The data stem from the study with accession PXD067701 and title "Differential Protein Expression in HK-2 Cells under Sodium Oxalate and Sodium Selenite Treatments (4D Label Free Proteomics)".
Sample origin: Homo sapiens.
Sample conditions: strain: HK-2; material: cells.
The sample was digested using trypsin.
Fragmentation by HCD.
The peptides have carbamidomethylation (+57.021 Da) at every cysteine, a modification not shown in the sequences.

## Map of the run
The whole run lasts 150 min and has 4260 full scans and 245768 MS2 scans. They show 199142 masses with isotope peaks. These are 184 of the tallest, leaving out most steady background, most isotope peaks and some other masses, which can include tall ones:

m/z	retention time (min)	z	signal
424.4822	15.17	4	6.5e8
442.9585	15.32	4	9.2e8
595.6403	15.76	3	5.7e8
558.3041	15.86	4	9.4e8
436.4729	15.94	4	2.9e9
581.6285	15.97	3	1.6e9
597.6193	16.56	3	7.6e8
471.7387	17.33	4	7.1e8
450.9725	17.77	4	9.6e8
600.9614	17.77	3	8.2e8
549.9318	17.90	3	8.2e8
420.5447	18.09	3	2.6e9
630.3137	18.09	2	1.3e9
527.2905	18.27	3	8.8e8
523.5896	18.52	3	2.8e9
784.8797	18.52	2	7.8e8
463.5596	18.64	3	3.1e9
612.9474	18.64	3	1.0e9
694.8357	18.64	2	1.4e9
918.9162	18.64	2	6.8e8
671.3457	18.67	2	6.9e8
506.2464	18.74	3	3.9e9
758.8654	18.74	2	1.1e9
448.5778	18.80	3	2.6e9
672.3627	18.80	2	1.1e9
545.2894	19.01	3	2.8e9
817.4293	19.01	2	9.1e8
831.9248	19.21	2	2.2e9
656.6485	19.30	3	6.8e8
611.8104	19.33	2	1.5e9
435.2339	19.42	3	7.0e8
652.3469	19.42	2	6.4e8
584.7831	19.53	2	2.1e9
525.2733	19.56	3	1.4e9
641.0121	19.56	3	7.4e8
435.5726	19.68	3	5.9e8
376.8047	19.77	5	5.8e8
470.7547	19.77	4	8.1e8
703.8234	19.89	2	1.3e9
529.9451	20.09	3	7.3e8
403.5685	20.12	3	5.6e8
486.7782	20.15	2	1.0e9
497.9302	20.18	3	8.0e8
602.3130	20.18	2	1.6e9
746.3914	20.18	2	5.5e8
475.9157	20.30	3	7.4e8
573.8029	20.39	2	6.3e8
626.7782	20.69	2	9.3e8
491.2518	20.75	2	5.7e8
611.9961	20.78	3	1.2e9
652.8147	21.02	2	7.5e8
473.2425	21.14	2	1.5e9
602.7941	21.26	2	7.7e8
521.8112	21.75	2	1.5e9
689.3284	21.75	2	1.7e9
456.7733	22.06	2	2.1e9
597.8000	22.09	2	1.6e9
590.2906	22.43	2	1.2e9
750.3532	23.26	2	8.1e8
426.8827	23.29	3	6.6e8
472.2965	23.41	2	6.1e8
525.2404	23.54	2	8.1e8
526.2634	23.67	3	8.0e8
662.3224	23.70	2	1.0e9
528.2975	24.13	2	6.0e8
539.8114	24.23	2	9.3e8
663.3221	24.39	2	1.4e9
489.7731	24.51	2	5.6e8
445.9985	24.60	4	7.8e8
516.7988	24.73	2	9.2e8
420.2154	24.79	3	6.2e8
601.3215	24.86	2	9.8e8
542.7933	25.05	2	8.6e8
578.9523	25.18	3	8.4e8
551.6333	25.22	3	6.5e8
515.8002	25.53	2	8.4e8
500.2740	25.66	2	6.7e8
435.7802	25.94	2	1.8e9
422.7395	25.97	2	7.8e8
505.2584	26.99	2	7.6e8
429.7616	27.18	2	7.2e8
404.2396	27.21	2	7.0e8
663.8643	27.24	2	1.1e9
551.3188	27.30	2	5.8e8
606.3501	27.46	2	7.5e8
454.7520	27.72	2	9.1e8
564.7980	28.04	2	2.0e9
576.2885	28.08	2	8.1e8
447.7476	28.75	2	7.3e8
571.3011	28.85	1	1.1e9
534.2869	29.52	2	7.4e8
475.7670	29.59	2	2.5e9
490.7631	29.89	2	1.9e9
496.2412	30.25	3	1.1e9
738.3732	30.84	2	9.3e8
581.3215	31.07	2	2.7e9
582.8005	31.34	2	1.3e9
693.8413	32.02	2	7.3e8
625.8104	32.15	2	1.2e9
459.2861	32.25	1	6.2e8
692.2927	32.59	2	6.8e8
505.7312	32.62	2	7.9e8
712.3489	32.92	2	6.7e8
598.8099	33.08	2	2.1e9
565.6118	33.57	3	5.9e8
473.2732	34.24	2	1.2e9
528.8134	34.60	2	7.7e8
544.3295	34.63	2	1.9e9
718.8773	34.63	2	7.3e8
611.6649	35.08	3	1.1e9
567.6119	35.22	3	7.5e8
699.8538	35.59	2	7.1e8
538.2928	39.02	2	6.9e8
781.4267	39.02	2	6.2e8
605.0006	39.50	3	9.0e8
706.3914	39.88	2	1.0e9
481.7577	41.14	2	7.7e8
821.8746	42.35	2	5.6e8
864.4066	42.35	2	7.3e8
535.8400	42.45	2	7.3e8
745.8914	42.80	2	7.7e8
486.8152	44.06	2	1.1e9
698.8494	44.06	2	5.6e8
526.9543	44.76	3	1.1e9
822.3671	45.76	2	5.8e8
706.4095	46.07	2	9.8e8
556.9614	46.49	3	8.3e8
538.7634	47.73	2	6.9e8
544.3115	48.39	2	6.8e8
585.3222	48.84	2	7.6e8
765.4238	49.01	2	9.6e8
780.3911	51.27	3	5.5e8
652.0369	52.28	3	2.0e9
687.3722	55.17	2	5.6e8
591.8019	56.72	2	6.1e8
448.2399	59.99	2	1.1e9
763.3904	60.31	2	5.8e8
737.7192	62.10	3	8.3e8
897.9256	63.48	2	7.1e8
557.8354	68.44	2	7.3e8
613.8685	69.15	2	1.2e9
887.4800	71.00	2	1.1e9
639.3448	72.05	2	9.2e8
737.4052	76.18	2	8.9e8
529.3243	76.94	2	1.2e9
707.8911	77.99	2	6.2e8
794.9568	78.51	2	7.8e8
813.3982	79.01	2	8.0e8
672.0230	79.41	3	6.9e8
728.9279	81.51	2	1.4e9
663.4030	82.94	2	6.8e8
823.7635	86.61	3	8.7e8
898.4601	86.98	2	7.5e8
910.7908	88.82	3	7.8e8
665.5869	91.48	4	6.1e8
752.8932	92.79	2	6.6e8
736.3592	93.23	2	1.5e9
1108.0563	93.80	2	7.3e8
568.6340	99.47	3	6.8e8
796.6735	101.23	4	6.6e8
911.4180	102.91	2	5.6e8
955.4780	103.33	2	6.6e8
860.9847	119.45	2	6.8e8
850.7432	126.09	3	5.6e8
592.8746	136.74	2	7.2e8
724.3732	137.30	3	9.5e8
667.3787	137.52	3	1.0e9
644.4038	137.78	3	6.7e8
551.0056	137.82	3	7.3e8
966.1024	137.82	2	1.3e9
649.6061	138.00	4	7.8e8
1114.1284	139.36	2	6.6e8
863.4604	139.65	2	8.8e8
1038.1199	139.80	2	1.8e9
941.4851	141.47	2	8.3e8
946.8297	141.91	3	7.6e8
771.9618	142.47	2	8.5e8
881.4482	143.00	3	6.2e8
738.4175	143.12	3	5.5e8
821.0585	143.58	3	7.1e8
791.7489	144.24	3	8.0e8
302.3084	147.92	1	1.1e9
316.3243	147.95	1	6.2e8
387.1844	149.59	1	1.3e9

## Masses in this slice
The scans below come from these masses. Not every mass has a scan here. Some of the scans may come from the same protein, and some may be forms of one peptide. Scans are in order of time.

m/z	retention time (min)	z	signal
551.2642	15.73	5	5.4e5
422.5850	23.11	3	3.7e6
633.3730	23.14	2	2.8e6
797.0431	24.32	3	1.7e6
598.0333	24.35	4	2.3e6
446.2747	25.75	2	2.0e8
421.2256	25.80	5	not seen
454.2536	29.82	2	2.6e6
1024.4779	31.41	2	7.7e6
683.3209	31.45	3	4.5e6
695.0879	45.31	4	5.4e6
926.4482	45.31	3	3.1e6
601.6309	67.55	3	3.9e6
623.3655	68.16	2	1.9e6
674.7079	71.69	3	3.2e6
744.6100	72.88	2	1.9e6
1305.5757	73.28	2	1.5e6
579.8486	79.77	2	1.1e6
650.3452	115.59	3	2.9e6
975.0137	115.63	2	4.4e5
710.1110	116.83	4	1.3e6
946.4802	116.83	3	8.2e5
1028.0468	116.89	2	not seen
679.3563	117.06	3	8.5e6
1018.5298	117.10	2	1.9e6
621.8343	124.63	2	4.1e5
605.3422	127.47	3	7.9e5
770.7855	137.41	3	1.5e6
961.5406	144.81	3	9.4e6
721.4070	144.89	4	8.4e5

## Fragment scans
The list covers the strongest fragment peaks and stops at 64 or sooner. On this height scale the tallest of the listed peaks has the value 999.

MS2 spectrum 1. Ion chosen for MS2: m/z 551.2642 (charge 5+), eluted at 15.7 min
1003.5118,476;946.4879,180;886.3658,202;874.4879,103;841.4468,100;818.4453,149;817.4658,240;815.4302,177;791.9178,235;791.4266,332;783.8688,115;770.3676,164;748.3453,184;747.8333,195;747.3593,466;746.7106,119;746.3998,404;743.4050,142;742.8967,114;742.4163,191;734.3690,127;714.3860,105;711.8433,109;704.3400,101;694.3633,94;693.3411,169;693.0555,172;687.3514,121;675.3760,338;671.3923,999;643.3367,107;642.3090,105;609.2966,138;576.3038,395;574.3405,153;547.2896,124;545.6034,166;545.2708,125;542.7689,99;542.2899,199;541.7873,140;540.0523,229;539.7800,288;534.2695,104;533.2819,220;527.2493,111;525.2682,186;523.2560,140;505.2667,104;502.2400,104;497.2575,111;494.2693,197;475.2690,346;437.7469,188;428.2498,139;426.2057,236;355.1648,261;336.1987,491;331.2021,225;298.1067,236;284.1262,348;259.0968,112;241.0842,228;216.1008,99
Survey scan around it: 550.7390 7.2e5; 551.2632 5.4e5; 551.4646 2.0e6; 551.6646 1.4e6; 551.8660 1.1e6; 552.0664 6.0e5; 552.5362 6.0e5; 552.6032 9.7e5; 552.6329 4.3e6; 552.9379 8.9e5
Marked peaks:
m/z 475.2690: y4
m/z 574.3405: y5
m/z 671.3923: y6
m/z 336.1987: y6^2
m/z 742.4163: y7
m/z 497.2575: y9^2
m/z 694.3633: y13^2
m/z 742.8967: y14^2
m/z 791.4266: y15^2
m/z 734.3690: y14-NH3^2
m/z 298.1067: b3-H2O
m/z 743.4050: y14^2 isotope
Ranked matches:
1. EGEEACGEAHTPPAVHSNHAPVTQAR (0.90)
Protein: Vasorin (VASN, Q6EMK4)

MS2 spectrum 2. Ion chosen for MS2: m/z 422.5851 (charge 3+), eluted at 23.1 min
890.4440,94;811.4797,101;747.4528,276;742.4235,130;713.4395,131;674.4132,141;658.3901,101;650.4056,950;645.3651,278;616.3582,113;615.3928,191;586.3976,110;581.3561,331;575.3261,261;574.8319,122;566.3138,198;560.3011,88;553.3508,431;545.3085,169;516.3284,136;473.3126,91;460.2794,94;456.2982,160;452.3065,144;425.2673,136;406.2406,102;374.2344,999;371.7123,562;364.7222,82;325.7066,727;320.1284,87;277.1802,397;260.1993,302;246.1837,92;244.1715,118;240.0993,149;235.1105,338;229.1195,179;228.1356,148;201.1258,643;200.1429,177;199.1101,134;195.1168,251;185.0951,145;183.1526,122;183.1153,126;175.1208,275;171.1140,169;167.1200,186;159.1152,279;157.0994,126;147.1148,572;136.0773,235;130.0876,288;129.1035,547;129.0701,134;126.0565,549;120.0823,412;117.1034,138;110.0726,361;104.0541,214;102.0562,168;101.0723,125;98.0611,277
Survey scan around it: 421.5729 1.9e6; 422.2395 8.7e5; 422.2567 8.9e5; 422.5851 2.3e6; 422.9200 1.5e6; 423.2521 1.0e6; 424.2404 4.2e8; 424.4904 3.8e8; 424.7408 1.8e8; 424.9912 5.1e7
Marked peaks:
m/z 147.1148: y1
m/z 260.1993: y2
m/z 460.2794: y4
m/z 674.4132: y6
m/z 811.4797: y7
m/z 406.2406: y7^2
m/z 228.1356: b2
m/z 129.1035: y1-H2O
m/z 130.0876: y1-NH3
m/z 574.8319: y10-H2O^2
m/z 575.3261: y10-NH3^2
m/z 200.1429: a2
m/z 101.0723: imm(Q)
m/z 102.0562: imm(E)
m/z 110.0726: imm(H)
Ranked matches:
1. VQNIHTLAELK (0.99)
Protein: Ribosome biogenesis protein BRX1 homolog (BRIX1, Q8TDN6)

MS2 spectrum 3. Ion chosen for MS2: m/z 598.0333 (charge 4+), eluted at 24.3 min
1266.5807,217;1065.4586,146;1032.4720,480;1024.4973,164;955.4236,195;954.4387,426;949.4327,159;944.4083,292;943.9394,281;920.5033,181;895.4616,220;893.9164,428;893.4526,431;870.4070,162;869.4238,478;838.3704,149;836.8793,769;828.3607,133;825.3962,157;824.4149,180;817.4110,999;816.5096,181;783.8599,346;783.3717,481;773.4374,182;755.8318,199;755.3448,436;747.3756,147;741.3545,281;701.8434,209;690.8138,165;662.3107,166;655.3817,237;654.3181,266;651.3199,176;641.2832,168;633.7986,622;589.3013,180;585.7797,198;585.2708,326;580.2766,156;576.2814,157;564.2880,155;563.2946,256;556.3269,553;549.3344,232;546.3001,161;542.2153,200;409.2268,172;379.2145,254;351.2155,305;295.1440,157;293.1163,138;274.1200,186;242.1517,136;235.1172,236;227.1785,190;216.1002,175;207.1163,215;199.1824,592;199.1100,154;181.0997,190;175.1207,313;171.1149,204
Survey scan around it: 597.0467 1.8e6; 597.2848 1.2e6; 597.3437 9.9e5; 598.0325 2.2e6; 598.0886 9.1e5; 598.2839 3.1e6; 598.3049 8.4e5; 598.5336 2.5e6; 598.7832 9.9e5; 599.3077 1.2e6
Marked peaks:
m/z 175.1207: y1
m/z 654.3181: y5
m/z 741.3545: y6
m/z 869.4238: y7
m/z 1032.4720: y8
m/z 585.2708: y9^2
m/z 1266.5807: y10
m/z 633.7986: y10^2
m/z 690.8138: y11^2
m/z 755.3448: y12^2
m/z 836.8793: y13^2
m/z 943.9394: y15^2
m/z 828.3607: y13-NH3^2
m/z 274.1200: b3-H2O
Ranked matches:
1. GSFGGPTLYENPHYQSPNMHR (0.99)
Protein: Ribosome biogenesis protein BRX1 homolog (BRIX1, Q8TDN6)

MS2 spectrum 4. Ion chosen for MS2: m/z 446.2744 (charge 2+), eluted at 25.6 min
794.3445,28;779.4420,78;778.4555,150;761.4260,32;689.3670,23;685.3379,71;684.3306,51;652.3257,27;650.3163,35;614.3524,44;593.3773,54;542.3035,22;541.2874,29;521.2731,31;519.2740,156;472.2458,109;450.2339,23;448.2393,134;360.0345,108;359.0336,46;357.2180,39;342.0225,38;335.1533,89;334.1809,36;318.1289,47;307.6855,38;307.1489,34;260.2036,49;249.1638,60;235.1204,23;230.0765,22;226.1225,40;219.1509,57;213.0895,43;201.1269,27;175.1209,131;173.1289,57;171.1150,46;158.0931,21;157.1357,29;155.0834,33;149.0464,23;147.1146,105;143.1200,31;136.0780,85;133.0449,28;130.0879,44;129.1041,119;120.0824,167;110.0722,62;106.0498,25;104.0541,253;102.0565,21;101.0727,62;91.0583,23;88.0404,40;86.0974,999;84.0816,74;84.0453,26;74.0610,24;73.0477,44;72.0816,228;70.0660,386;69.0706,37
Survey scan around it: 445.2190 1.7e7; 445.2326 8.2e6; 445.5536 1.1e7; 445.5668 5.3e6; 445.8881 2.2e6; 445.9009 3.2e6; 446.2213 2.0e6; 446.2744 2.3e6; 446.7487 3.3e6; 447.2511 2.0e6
Marked peaks:
m/z 147.1146: y1
m/z 593.3773: y5
m/z 778.4555: y7
m/z 171.1150: b2
m/z 130.0879: y1-NH3
m/z 761.4260: y7-NH3
m/z 143.1200: a2
m/z 84.0453: imm(Q-NH3)
m/z 84.0816: imm(K-NH3)
m/z 86.0974: imm(L/I)
m/z 136.0780: imm(Y)
Ranked matches:
1. IGQGYLIK (0.30)
Protein: Large ribosomal subunit protein uL3 (RPL3, P39023), if the peptide is right

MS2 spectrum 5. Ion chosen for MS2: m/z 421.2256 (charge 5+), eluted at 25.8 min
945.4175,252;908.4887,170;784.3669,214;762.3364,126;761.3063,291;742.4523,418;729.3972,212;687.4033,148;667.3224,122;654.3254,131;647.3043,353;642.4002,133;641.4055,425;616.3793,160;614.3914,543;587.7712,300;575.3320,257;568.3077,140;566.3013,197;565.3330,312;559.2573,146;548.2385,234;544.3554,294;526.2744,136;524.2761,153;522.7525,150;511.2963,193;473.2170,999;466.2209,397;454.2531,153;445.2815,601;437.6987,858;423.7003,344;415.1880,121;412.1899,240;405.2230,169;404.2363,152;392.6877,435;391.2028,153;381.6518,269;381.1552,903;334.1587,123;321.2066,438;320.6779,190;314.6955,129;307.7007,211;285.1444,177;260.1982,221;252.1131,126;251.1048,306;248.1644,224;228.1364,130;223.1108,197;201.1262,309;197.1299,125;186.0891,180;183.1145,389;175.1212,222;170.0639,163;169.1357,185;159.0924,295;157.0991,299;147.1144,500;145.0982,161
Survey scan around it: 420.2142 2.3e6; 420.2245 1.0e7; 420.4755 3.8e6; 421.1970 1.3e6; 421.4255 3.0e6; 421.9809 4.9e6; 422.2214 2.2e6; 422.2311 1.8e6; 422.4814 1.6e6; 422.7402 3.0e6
Marked peaks:
m/z 147.1144: y1
m/z 248.1644: y2
m/z 524.2761: y4
m/z 908.4887: y15^2
m/z 667.3224: b6
m/z 334.1587: b6^2
m/z 223.1108: b6^3
m/z 526.2744: b10^2
m/z 145.0982: a2
Ranked matches:
1. TANKDHLVTAYNHLFETK (0.90)
Protein: Peptidyl-prolyl cis-trans isomerase FKBP3 (FKBP3, Q00688)

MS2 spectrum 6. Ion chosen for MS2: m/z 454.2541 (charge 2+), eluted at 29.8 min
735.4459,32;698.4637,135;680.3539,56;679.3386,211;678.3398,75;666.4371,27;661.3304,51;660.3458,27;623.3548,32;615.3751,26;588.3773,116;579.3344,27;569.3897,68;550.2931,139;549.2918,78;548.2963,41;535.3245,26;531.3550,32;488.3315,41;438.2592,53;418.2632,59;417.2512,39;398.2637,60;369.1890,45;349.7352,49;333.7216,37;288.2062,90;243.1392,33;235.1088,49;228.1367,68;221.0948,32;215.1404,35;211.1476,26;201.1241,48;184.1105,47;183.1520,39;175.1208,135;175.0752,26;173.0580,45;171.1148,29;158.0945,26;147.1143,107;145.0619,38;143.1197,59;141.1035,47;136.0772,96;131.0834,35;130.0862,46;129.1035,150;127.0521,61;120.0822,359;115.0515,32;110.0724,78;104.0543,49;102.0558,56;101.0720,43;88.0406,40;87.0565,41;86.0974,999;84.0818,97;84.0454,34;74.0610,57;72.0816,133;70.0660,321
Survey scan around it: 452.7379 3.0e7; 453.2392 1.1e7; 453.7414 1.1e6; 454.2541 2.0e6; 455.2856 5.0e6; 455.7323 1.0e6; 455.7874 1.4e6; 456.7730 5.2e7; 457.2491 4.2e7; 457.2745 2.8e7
Marked peaks:
m/z 147.1143: y1
m/z 531.3550: y5
m/z 588.3773: y6
m/z 735.4459: y7
m/z 173.0580: b2
m/z 129.1035: y1-H2O
m/z 130.0862: y1-NH3
m/z 201.1241: y4-NH3^2
m/z 145.0619: a2
m/z 72.0816: imm(V)
m/z 74.0610: imm(T)
m/z 84.0818: imm(K-NH3)
m/z 86.0974: imm(L/I)
m/z 88.0406: imm(D)
m/z 120.0822: imm(F)
Ranked matches:
1. GDFGLATVK (0.85)
Protein: Serine/threonine-protein kinase A-Raf (ARAF, P10398) (or a close relative)

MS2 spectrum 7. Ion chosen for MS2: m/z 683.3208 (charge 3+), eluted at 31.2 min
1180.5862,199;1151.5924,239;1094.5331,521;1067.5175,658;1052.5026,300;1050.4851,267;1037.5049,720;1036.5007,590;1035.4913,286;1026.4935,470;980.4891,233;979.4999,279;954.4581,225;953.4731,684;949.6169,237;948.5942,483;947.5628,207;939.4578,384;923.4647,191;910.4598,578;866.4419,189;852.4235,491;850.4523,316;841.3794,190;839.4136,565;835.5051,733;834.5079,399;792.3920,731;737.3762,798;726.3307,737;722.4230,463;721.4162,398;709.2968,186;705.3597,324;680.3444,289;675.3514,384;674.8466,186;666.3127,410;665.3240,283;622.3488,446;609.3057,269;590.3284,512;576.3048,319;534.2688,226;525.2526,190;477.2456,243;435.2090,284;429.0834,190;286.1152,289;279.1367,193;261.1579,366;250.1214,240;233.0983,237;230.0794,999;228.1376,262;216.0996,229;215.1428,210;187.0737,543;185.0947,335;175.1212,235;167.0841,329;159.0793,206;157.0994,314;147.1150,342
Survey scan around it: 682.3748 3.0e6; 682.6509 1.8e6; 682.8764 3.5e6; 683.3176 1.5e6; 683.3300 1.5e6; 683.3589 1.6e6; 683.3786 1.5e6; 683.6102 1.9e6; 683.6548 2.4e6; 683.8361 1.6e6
Marked peaks:
m/z 175.1212: y1
m/z 477.2456: y4
m/z 590.3284: y5
m/z 705.3597: y6
m/z 792.3920: y7
m/z 939.4578: y8
m/z 1026.4935: y9
m/z 185.0947: b2
m/z 167.0841: b2-H2O
m/z 841.3794: b10-H2O
m/z 157.0994: a2
Ranked matches:
1. SPPSSSAASSYSFSDLNSTR (0.90)
Protein: Emerin (EMD, P50402)

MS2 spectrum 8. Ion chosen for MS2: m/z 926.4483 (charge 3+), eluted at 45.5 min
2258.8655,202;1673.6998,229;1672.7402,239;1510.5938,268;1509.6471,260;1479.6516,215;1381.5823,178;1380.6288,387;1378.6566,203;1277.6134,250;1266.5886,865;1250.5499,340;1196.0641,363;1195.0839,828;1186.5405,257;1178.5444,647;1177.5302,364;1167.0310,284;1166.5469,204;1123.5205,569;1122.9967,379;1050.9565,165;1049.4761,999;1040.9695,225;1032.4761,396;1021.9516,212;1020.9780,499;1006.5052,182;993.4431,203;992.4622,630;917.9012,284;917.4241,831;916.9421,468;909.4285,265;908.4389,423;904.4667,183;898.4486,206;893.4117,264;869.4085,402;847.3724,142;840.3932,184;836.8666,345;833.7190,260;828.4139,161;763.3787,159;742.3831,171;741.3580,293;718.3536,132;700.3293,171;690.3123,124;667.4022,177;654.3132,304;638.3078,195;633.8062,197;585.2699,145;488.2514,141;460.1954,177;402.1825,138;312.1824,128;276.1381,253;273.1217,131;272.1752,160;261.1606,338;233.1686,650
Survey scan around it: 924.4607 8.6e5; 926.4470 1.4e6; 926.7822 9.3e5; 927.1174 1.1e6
Compared with scan 3, the neutral mass is about 388.22 Da heavier. Recurring here: that scan's y5, y6, y7, y8, y9^2, y10 and y13^2.
Marked peaks:
m/z 312.1824: y2
m/z 654.3132: y5
m/z 741.3580: y6
m/z 869.4085: y7
m/z 1032.4761: y8
m/z 585.2699: y9^2
m/z 1266.5886: y10
m/z 1380.6288: y11
m/z 1509.6471: y12
m/z 1672.7402: y13
m/z 836.8666: y13^2
m/z 893.4117: y14^2
m/z 992.4622: y16^2
m/z 1020.9780: y17^2
m/z 1049.4761: y18^2
m/z 1166.5469: y20^2
m/z 261.1606: b2
m/z 1040.9695: y18-NH3^2
m/z 1186.5405: y21-NH3^2
m/z 1250.5499: y22-NH3^2
m/z 233.1686: a2
m/z 273.1217: internal-QGS
m/z 276.1381: internal-FQ
Ranked matches:
1. IFQGSFGGPTLYENPHYQSPNMHR (0.99)
Protein: Ribosome biogenesis protein BRX1 homolog (BRIX1, Q8TDN6)

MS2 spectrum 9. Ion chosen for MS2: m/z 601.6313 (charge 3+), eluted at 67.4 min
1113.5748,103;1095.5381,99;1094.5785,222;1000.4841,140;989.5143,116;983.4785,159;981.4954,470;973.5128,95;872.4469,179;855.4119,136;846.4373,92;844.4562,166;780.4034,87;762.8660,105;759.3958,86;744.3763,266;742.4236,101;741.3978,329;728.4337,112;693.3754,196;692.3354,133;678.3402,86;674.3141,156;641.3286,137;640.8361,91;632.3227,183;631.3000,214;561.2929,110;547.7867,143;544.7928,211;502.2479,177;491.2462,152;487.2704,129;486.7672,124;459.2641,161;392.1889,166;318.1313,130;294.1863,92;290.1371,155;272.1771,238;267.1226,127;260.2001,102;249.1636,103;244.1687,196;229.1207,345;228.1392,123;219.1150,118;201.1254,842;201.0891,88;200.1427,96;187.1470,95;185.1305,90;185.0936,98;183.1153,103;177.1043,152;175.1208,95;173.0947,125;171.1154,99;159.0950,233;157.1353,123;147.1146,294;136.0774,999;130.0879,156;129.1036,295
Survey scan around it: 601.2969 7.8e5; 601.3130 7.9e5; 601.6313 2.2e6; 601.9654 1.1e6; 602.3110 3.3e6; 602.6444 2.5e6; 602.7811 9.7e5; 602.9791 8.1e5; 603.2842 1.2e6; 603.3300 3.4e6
Marked peaks:
m/z 147.1146: y1
m/z 459.2641: y5
m/z 693.3754: y7
m/z 780.4034: y8
m/z 981.4954: y10
m/z 491.2462: y10^2
m/z 1094.5785: y11
m/z 547.7867: y11^2
m/z 640.8361: y12^2
m/z 229.1207: b2
m/z 392.1889: b3
m/z 129.1036: y1-H2O
m/z 130.0879: y1-NH3
m/z 200.1427: y2-H2O
m/z 632.3227: y12-NH3^2
m/z 201.1254: a2
m/z 136.0774: imm(Y)
m/z 159.0950: imm(W)
Ranked matches:
1. DLYMWLSNSPHGPSAK (0.99)
Protein: Ribosome biogenesis protein BRX1 homolog (BRIX1, Q8TDN6)

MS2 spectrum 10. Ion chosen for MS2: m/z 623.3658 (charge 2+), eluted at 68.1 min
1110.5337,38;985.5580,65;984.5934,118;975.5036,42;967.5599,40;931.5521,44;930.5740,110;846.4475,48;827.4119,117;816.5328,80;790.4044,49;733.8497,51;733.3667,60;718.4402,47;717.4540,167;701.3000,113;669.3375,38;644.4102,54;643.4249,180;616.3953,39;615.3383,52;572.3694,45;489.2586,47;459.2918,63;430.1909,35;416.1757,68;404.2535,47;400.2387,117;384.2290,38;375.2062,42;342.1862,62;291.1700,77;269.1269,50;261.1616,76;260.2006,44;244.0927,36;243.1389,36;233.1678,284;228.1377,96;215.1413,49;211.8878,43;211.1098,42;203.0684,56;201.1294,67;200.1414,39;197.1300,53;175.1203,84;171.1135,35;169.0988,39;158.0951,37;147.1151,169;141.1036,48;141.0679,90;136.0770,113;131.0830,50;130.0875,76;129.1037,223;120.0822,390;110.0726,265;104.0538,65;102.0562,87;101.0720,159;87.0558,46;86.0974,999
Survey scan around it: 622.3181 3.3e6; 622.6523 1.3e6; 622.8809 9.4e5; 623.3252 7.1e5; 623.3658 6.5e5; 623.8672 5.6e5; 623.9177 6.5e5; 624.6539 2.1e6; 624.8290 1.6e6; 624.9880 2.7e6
Marked peaks:
m/z 147.1151: y1
m/z 291.1700: y3
m/z 404.2535: y4
m/z 616.3953: y6
m/z 717.4540: y7
m/z 816.5328: y8
m/z 930.5740: y9
m/z 203.0684: b2
m/z 430.1909: b4
m/z 129.1037: y1-H2O
m/z 130.0875: y1-NH3
m/z 86.0974: imm(L/I)
m/z 87.0558: imm(N)
Ranked matches:
1. SDINVTVLIGSK (0.99)
Protein: RAD50-interacting protein 1 (RINT1, Q6NUQ1)

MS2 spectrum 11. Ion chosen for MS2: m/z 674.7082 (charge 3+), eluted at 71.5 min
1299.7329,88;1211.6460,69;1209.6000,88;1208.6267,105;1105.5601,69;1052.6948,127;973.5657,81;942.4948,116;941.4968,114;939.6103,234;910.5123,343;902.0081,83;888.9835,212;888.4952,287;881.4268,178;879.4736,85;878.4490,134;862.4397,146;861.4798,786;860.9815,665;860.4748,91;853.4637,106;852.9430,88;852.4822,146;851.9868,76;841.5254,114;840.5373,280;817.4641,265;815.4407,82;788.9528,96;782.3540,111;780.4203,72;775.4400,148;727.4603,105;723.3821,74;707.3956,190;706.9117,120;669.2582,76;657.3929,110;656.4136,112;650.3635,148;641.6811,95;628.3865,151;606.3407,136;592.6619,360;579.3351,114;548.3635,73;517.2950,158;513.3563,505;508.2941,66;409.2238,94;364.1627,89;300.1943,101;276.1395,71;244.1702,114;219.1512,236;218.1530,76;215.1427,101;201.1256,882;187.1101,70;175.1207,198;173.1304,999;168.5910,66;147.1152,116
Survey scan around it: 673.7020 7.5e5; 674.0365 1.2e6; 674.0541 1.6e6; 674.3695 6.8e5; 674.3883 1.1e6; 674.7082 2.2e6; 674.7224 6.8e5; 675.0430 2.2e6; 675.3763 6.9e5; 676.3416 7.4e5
Marked peaks:
m/z 147.1152: y1
m/z 218.1530: y2
m/z 1299.7329: y12
m/z 650.3635: y12^2
m/z 706.9117: y13^2
m/z 775.4400: y14^2
m/z 888.4952: y16^2
m/z 592.6619: y16^3
m/z 641.6811: y17^3
m/z 723.3821: b6
m/z 780.4203: b7
m/z 201.1256: y2-NH3
m/z 879.4736: y16-H2O^2
m/z 1105.5601: b10-H2O
m/z 219.1512: a2
Ranked matches:
1. VFPEHIGEDVLRPAMLAK (0.90)
Protein: KIF-binding protein (KIFBP, Q96EK5)

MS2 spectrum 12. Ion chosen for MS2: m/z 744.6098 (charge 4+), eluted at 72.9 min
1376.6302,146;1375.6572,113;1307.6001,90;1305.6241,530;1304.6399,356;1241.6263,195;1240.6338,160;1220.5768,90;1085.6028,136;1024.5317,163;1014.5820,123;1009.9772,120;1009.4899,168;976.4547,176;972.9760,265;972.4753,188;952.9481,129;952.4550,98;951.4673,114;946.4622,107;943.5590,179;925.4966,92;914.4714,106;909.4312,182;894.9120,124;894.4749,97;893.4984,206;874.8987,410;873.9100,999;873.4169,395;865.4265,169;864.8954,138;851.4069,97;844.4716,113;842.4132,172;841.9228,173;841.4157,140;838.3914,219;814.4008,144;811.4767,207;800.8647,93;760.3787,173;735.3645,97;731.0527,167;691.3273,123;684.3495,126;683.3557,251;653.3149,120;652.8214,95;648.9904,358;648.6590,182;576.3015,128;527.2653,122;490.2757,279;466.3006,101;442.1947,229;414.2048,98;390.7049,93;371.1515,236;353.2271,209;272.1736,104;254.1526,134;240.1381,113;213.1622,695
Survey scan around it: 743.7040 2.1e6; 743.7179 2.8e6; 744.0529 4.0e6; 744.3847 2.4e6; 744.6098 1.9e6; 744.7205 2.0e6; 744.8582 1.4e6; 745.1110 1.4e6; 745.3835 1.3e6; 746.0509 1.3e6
Marked peaks:
m/z 576.3015: y4
m/z 691.3273: y5
m/z 838.3914: y6
m/z 951.4673: y7
m/z 800.8647: y13^2
m/z 851.4069: y14^2
m/z 894.9120: y15^2
m/z 976.4547: y16^2
m/z 683.3557: b5
m/z 390.7049: b6^2
m/z 893.4984: b7
m/z 1024.5317: b8
m/z 1375.6572: b11
Ranked matches:
1. YKVEYPIMYSTDPENGHIFN(+0.98)CIQR (0.90)
Protein: Glutathione S-transferase 3, mitochondrial (MGST3, O14880)

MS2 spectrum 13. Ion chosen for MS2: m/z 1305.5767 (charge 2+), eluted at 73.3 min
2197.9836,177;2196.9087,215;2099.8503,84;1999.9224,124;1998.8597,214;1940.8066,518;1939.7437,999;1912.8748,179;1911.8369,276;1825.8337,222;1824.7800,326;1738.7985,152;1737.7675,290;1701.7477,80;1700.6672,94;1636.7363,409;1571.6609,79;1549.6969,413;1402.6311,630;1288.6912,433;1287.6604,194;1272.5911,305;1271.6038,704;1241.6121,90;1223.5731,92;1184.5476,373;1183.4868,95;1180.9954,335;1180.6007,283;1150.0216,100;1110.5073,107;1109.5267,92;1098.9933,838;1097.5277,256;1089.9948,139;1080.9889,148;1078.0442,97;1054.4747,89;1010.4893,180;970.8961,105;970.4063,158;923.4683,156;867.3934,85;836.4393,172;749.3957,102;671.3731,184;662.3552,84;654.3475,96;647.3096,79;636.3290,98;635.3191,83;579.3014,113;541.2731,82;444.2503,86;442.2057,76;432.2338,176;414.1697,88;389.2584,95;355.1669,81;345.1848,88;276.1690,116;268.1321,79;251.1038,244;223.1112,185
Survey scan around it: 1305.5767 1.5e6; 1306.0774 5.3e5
Marked peaks:
m/z 276.1690: y2
m/z 389.2584: y3
m/z 662.3552: y5
m/z 749.3957: y6
m/z 836.4393: y7
m/z 923.4683: y8
m/z 1010.4893: y9
m/z 1097.5277: y10
m/z 1184.5476: y11
m/z 1271.6038: y12
m/z 1402.6311: y13
m/z 1549.6969: y14
m/z 1636.7363: y15
m/z 1737.7675: y16
m/z 1824.7800: y17
m/z 1911.8369: y18
m/z 1998.8597: y19
m/z 1098.9933: y21^2
m/z 251.1038: b2
m/z 414.1697: b3
m/z 1089.9948: y21-H2O^2
m/z 223.1112: a2
Ranked matches:
1. SYYPTSSSTSFMSSSSSSSSWLTR (0.90)
Protein: Emerin (EMD, P50402)

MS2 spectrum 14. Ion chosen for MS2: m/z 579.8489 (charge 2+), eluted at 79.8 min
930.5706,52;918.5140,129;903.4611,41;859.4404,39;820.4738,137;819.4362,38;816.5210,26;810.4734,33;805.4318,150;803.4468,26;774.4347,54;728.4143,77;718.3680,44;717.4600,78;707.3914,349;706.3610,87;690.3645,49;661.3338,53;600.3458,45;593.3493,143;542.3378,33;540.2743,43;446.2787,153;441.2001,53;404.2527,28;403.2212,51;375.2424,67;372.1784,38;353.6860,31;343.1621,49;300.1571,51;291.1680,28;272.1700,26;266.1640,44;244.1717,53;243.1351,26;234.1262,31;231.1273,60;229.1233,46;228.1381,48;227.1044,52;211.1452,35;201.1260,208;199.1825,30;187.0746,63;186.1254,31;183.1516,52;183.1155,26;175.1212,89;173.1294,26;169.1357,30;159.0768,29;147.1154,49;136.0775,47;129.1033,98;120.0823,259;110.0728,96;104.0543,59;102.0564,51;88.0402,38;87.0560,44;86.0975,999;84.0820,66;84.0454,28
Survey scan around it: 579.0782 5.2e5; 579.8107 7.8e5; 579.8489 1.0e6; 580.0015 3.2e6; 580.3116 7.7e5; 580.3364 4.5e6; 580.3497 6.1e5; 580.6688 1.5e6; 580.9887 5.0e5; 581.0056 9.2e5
Compared with scan 10, this peptide measures about 87.03 Da lighter. Recurring here: scan 10's y1, y3, y4, y7, y8 and y9. Shifted by that mass: that scan's b4 to 343.1621 (b3 here).
Marked peaks:
m/z 147.1154: y1
m/z 291.1680: y3
m/z 404.2527: y4
m/z 717.4600: y7
m/z 816.5210: y8
m/z 930.5706: y9
m/z 229.1233: b2
m/z 343.1621: b3
m/z 129.1033: y1-H2O
m/z 88.0402: a1
m/z 201.1260: a2
m/z 84.0820: imm(K-NH3)
m/z 86.0975: imm(L/I)
m/z 87.0560: imm(N)
Ranked matches:
1. DINVTVLIGSK (0.80)
Protein: RAD50-interacting protein 1 (RINT1, Q6NUQ1), if the peptide is right

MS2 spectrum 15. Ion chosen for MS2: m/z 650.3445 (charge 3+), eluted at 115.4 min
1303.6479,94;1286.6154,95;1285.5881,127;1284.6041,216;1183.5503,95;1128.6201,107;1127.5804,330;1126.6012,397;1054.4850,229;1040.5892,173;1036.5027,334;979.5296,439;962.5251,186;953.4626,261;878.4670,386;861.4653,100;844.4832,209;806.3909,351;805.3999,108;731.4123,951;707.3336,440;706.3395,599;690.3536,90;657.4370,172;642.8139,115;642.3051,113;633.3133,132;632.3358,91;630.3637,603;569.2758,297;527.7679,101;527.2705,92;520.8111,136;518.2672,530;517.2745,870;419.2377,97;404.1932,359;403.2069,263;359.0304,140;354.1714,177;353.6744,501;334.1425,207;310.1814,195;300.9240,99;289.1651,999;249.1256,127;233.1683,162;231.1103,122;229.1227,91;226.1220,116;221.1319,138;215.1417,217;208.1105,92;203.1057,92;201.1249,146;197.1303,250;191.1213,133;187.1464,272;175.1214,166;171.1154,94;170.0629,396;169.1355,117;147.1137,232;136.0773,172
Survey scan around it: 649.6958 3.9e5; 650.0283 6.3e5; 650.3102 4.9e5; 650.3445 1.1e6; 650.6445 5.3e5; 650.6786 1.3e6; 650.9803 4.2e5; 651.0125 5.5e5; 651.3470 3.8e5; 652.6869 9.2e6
Marked peaks:
m/z 175.1214: y1
m/z 289.1651: y2
m/z 404.1932: y3
m/z 517.2745: y4
m/z 630.3637: y5
m/z 731.4123: y6
m/z 979.5296: y8
m/z 1126.6012: y9
m/z 226.1220: b2
m/z 208.1105: b2-H2O
m/z 569.2758: b5-H2O
m/z 706.3395: b6-H2O
m/z 353.6744: b6-H2O^2
m/z 805.3999: b7-H2O
m/z 806.3909: b7-NH3
m/z 403.2069: b7-H2O^2
m/z 953.4626: b8-NH3
m/z 527.2705: b9-H2O^2
m/z 187.1464: internal-TI-CO
m/z 197.1303: internal-TI-H2O
m/z 201.1249: internal-LD-CO
m/z 215.1417: internal-TI
m/z 221.1319: internal-FT-CO
m/z 229.1227: internal-LD
m/z 249.1256: internal-FT
m/z 527.7679: b9-H2O^2 isotope
Ranked matches:
1. QPFVDHVFTFTILDNR (0.99)
Protein: Ribosome biogenesis protein BRX1 homolog (BRIX1, Q8TDN6)

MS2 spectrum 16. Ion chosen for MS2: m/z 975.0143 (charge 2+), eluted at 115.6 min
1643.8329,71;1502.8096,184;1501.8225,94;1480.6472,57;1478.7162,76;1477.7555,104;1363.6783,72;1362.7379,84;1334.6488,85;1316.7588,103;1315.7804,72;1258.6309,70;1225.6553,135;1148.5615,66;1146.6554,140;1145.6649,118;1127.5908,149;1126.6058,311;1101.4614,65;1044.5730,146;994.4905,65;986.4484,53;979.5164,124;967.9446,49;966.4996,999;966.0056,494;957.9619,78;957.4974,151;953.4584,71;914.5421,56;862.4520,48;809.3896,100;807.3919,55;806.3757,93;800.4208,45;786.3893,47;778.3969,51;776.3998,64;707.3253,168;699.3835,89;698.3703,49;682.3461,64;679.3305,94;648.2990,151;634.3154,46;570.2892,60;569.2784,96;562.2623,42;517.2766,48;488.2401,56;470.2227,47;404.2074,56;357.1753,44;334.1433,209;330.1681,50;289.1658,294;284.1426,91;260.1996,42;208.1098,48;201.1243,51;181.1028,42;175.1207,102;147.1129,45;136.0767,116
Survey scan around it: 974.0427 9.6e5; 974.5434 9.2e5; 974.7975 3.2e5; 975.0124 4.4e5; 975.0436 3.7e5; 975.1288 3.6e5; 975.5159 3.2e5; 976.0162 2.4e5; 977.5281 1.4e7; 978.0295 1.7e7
The same neutral mass as scan 15, in a different charge state and at about the same time. The peaks in common include scan 15's y1, y2, y4, y8 and y9.
Marked peaks:
m/z 175.1207: y1
m/z 289.1658: y2
m/z 517.2766: y4
m/z 979.5164: y8
m/z 1126.6058: y9
m/z 1225.6553: y10
m/z 1362.7379: y11
m/z 1477.7555: y12
m/z 862.4520: y14^2
m/z 208.1098: b2-H2O
m/z 569.2784: b5-H2O
m/z 707.3253: b6-NH3
m/z 806.3757: b7-NH3
m/z 953.4584: b8-NH3
m/z 1643.8329: b14-NH3
m/z 966.0056: parent-H2O^2
m/z 966.4996: parent-NH3^2
Ranked matches:
1. QPFVDHVFTFTILDNR (0.99)
Protein: Ribosome biogenesis protein BRX1 homolog (BRIX1, Q8TDN6)

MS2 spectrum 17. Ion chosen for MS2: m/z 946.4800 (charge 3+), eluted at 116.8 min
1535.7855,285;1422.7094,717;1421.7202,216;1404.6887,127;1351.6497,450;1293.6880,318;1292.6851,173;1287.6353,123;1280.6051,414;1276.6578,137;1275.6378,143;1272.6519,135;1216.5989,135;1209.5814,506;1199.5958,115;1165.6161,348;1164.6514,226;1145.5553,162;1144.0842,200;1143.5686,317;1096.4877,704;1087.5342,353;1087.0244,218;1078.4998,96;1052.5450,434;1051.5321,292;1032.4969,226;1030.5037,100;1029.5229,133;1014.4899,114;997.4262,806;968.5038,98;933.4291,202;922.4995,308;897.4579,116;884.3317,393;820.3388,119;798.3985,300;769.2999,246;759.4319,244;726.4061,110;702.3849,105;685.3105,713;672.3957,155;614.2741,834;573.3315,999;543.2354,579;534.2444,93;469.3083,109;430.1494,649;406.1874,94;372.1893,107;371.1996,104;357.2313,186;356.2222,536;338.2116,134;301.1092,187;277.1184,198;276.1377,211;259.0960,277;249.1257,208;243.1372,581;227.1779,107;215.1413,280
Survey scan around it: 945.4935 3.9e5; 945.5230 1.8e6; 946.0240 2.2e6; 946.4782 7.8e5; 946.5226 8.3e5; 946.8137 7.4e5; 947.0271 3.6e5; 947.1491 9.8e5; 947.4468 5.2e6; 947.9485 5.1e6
Marked peaks:
m/z 702.3849: y6
m/z 1272.6519: y11
m/z 1029.5229: y18^2
m/z 1087.0244: y19^2
m/z 1143.5686: y20^2
m/z 277.1184: b2
m/z 1078.4998: y19-NH3^2
m/z 534.2444: b4-H2O
m/z 820.3388: b7-NH3
m/z 249.1257: a2
m/z 1087.5342: y19^2 isotope
Ranked matches:
1. EFFQIDGYVTDHIEVVQDHSALFK (0.90)
Protein: KIF-binding protein (KIFBP, Q96EK5)

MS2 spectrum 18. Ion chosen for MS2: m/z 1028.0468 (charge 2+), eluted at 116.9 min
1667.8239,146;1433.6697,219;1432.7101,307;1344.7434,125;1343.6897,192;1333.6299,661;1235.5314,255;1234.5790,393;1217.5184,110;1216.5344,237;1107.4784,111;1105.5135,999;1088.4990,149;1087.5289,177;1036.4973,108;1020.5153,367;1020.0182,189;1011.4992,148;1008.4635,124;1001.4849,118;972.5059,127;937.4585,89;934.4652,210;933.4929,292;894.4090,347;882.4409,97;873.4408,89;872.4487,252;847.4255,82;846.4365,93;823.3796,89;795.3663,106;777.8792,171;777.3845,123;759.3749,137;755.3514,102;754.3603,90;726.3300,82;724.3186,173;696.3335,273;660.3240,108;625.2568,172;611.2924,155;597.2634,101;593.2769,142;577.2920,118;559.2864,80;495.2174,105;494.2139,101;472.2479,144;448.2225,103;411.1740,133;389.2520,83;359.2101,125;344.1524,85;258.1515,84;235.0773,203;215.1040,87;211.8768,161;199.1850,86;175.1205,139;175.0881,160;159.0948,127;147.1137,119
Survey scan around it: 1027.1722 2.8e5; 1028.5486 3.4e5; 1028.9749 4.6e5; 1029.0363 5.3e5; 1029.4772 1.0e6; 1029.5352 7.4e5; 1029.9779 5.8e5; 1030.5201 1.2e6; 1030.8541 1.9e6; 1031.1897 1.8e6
Marked peaks: no ion series assigned
Ranked matches: unknown

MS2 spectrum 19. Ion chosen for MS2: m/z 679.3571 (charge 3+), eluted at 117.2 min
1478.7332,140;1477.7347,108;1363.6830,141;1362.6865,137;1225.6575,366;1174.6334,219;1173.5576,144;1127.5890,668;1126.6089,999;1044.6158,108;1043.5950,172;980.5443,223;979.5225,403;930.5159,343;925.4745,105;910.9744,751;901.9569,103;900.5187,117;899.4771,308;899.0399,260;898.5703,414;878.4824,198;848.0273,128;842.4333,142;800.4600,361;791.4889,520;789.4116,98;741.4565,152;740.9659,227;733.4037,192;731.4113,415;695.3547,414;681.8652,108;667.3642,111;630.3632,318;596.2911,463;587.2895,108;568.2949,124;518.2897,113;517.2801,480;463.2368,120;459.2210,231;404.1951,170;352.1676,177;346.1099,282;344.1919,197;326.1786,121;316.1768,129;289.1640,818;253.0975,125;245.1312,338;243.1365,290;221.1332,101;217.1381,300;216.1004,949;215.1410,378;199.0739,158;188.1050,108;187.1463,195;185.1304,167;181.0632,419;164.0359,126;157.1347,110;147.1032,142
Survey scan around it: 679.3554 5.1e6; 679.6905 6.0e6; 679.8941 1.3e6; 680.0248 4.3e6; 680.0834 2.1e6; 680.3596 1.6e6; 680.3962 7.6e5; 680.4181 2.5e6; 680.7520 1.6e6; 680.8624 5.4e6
Relative to scan 16, the neutral mass is about 87.04 Da heavier. The peaks in common include that scan's y2, y4, y8, y9, y10 and y12.
Marked peaks:
m/z 289.1640: y2
m/z 404.1951: y3
m/z 517.2801: y4
m/z 630.3632: y5
m/z 731.4113: y6
m/z 878.4824: y7
m/z 979.5225: y8
m/z 1126.6089: y9
m/z 1225.6575: y10
m/z 681.8652: y11^2
m/z 1477.7347: y12
m/z 910.9744: y15^2
m/z 216.1004: b2
m/z 901.9569: y15-H2O^2
m/z 199.0739: b2-NH3
m/z 188.1050: a2
m/z 352.1676: internal-VDH
m/z 596.2911: internal-PFVDH
m/z 695.3547: internal-PFVDHV
m/z 1478.7332: y12 isotope
Ranked matches:
1. SQPFVDHVFTFTILDNR (0.99)
Protein: Ribosome biogenesis protein BRX1 homolog (BRIX1, Q8TDN6)

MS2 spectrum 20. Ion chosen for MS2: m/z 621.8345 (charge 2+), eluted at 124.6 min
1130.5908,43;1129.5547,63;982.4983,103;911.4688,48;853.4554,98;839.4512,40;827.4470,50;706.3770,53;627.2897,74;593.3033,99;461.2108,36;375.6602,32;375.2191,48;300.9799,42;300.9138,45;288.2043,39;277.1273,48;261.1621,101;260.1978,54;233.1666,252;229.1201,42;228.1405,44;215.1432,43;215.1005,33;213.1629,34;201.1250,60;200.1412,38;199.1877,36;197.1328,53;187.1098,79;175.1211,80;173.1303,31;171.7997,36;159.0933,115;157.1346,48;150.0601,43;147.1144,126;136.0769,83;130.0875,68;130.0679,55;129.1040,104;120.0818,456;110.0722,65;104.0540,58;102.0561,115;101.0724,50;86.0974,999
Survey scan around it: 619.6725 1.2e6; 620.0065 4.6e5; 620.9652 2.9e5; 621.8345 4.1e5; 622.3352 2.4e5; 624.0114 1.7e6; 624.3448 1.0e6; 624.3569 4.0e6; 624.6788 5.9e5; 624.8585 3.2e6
Marked peaks:
m/z 147.1144: y1
m/z 260.1978: y2
m/z 375.2191: y3
m/z 593.3033: y5
m/z 706.3770: y6
m/z 853.4554: y7
m/z 982.4983: y8
m/z 1129.5547: y9
m/z 261.1621: b2
m/z 129.1040: y1-H2O
m/z 130.0875: y1-NH3
m/z 233.1666: a2
m/z 173.1303: internal-LS-CO
m/z 201.1250: internal-LS
m/z 229.1201: internal-DL
m/z 86.0974: imm(L/I)
m/z 102.0561: imm(E)
m/z 104.0540: imm(M)
m/z 120.0818: imm(F)
Ranked matches:
1. IFEFLSMDLK (0.99)
Protein: Cyclin-dependent kinase 1 (CDK1, P06493)

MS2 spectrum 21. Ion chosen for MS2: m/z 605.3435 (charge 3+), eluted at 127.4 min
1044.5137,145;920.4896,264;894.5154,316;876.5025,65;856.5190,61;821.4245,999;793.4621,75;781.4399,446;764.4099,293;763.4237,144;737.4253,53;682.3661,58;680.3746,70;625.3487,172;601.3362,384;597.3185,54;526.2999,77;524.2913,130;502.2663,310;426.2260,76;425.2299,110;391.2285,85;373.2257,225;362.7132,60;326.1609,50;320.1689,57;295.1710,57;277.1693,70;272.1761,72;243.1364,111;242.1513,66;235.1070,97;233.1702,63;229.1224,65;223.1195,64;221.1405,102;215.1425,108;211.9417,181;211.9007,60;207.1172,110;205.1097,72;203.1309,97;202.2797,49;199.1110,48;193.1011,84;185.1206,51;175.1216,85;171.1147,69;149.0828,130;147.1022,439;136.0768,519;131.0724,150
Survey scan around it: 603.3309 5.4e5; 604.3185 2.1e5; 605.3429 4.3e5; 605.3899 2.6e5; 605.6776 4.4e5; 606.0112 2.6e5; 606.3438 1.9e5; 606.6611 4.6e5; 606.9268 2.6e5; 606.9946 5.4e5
Marked peaks:
m/z 175.1216: y1
m/z 272.1761: y2
m/z 373.2257: y3
m/z 502.2663: y4
m/z 601.3362: y5
m/z 764.4099: y6
m/z 821.4245: y7
m/z 920.4896: y8
m/z 199.1110: b2
m/z 625.3487: b6
m/z 781.4399: b8
m/z 894.5154: b9
m/z 763.4237: b8-H2O
m/z 876.5025: b9-H2O
m/z 171.1147: a2
m/z 229.1224: internal-VE
m/z 326.1609: internal-PPM
m/z 425.2299: internal-PPMV
m/z 136.0768: imm(Y)
Ranked matches:
1. TPPMVVVGIVGYVETPR (0.99)
Protein: Large ribosomal subunit protein uL3 (RPL3, P39023)

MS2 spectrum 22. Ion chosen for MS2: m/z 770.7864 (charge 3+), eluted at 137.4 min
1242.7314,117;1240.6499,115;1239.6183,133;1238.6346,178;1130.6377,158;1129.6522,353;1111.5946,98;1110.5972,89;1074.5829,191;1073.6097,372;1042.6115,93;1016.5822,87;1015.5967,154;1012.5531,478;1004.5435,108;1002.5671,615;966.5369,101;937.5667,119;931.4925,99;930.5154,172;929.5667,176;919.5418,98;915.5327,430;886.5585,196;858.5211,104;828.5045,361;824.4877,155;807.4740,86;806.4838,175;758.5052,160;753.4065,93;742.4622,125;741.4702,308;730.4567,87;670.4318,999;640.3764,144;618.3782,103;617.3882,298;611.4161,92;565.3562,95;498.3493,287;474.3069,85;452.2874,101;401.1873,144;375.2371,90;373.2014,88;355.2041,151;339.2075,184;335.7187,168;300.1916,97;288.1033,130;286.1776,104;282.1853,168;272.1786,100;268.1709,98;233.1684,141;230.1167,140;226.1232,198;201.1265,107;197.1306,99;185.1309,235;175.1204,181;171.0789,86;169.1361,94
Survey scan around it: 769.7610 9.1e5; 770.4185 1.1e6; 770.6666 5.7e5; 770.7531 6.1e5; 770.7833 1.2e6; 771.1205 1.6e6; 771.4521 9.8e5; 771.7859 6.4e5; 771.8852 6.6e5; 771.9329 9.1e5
Marked peaks:
m/z 175.1204: y1
m/z 375.2371: y3
m/z 474.3069: y4
m/z 670.4318: y6
m/z 335.7187: y6^2
m/z 741.4702: y7
m/z 828.5045: y8
m/z 915.5327: y9
m/z 1002.5671: y10
m/z 1073.6097: y11
m/z 185.1309: b2
m/z 286.1776: b3
m/z 824.4877: b8
m/z 937.5667: b9
m/z 268.1709: b3-H2O
m/z 355.2041: b4-H2O
m/z 806.4838: b8-H2O
m/z 807.4740: b8-NH3
m/z 169.1361: internal-PV-CO
m/z 197.1306: internal-PV
m/z 201.1265: internal-VT
m/z 230.1167: internal-TQ
m/z 282.1853: internal-VVT-H2O
m/z 300.1916: internal-VVT
m/z 339.2075: internal-PLQ
m/z 452.2874: internal-PLQL
Ranked matches:
1. ALTSPLQLLATQASSSAPVVVTR (0.99)
Protein: Forkhead box protein K1 (FOXK1, P85037)

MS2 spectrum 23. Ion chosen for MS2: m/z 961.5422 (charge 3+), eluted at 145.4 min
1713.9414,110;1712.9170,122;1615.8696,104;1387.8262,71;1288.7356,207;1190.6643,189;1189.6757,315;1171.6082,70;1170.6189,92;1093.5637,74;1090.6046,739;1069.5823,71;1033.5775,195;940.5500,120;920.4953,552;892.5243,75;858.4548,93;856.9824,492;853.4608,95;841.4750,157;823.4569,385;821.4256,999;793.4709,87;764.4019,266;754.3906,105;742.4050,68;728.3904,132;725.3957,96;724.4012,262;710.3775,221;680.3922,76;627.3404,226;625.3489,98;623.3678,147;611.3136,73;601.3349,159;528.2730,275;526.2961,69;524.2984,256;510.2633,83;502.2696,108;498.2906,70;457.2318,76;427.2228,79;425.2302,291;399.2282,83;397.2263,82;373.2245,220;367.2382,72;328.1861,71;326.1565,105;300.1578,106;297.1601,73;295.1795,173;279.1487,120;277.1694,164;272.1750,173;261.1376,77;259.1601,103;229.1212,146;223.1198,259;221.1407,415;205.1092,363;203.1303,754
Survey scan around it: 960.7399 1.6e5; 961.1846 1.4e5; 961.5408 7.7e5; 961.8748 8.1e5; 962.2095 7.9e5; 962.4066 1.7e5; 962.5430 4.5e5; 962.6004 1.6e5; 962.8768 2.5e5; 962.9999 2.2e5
Compared with scan 21, this peptide measures about 1068.60 Da heavier. Recurring here: scan 21's y2, y3, y4, y5, y6, y7 and y8.
Marked peaks:
m/z 272.1750: y2
m/z 373.2245: y3
m/z 502.2696: y4
m/z 601.3349: y5
m/z 764.4019: y6
m/z 821.4256: y7
m/z 920.4953: y8
m/z 1033.5775: y9
m/z 1090.6046: y10
m/z 1189.6757: y11
m/z 1288.7356: y12
m/z 1387.8262: y13
m/z 856.9824: y16^2
m/z 229.1212: b2
m/z 328.1861: b3
m/z 457.2318: b4
m/z 528.2730: b5
m/z 627.3404: b6
m/z 728.3904: b7
m/z 841.4750: b8
m/z 940.5500: b9
m/z 1069.5823: b10
m/z 1170.6189: b11
m/z 510.2633: b5-H2O
m/z 710.3775: b7-H2O
m/z 823.4569: b8-H2O
m/z 300.1578: internal-VEA
m/z 326.1565: internal-PPM
m/z 399.2282: internal-VVEA
m/z 427.2228: internal-VETP
m/z 524.2984: internal-PPMVV
m/z 623.3678: internal-PPMVVV
Ranked matches:
1. EVVEAVTIVETPPMVVVGIVGYVETPR (0.99)
Protein: Large ribosomal subunit protein uL3 (RPL3, P39023)

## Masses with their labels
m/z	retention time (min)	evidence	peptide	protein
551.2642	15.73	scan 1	EGEEACGEAHTPPAVHSNHAPVTQAR	VASN
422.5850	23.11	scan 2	VQNIHTLAELK	BRIX1
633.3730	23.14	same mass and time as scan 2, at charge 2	VQNIHTLAELK	BRIX1
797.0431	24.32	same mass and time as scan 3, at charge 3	GSFGGPTLYENPHYQSPNMHR	BRIX1
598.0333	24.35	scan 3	GSFGGPTLYENPHYQSPNMHR	BRIX1
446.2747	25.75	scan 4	IGQGYLIK (only a guess)	RPL3, if the peptide is right
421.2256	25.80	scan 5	TANKDHLVTAYNHLFETK	FKBP3
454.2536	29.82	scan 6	GDFGLATVK	ARAF (or a close relative)
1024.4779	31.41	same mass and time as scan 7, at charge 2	SPPSSSAASSYSFSDLNSTR	EMD
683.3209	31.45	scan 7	SPPSSSAASSYSFSDLNSTR	EMD
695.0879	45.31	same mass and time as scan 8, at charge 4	IFQGSFGGPTLYENPHYQSPNMHR	BRIX1
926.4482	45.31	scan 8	IFQGSFGGPTLYENPHYQSPNMHR	BRIX1
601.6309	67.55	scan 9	DLYMWLSNSPHGPSAK	BRIX1
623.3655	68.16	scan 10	SDINVTVLIGSK	RINT1
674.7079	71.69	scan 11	VFPEHIGEDVLRPAMLAK	KIFBP
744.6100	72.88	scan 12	YKVEYPIMYSTDPENGHIFN(+0.98)CIQR	MGST3
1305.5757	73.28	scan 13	SYYPTSSSTSFMSSSSSSSSWLTR	EMD
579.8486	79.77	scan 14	DINVTVLIGSK (uncertain)	RINT1, if the peptide is right
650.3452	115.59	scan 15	QPFVDHVFTFTILDNR	BRIX1
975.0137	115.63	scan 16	QPFVDHVFTFTILDNR	BRIX1
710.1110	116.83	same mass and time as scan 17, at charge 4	EFFQIDGYVTDHIEVVQDHSALFK	KIFBP
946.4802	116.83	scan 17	EFFQIDGYVTDHIEVVQDHSALFK	KIFBP
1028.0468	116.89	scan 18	unassigned	-
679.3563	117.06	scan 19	SQPFVDHVFTFTILDNR	BRIX1
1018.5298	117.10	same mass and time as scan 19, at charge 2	SQPFVDHVFTFTILDNR	BRIX1
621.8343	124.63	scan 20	IFEFLSMDLK	CDK1
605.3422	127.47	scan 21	TPPMVVVGIVGYVETPR	RPL3
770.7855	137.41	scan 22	ALTSPLQLLATQASSSAPVVVTR	FOXK1
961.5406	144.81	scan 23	EVVEAVTIVETPPMVVVGIVGYVETPR	RPL3
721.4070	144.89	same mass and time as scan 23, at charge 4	EVVEAVTIVETPPMVVVGIVGYVETPR	RPL3

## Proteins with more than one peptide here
- Scans 2, 3, 8, 9, 15, 16 and 19: 6 peptides of Ribosome biogenesis protein BRX1 homolog (BRIX1, Q8TDN6). These scans cover residues 125-140, 143-153, 198-214 and 243-266 of its 353 residues.
- Scans 7 and 13: 2 peptides of Emerin (EMD, P50402). These scans cover residues 49-68 and 180-203 of its 254 residues.
- Scans 11 and 17: 2 peptides of KIF-binding protein (KIFBP, Q96EK5). These scans cover residues 408-431 and 530-547 of its 621 residues.
- Scans 21 and 23: 2 peptides of Large ribosomal subunit protein uL3 (RPL3, P39023). These scans cover residues 71-97 of its 403 residues. Scan 4 may belong here too.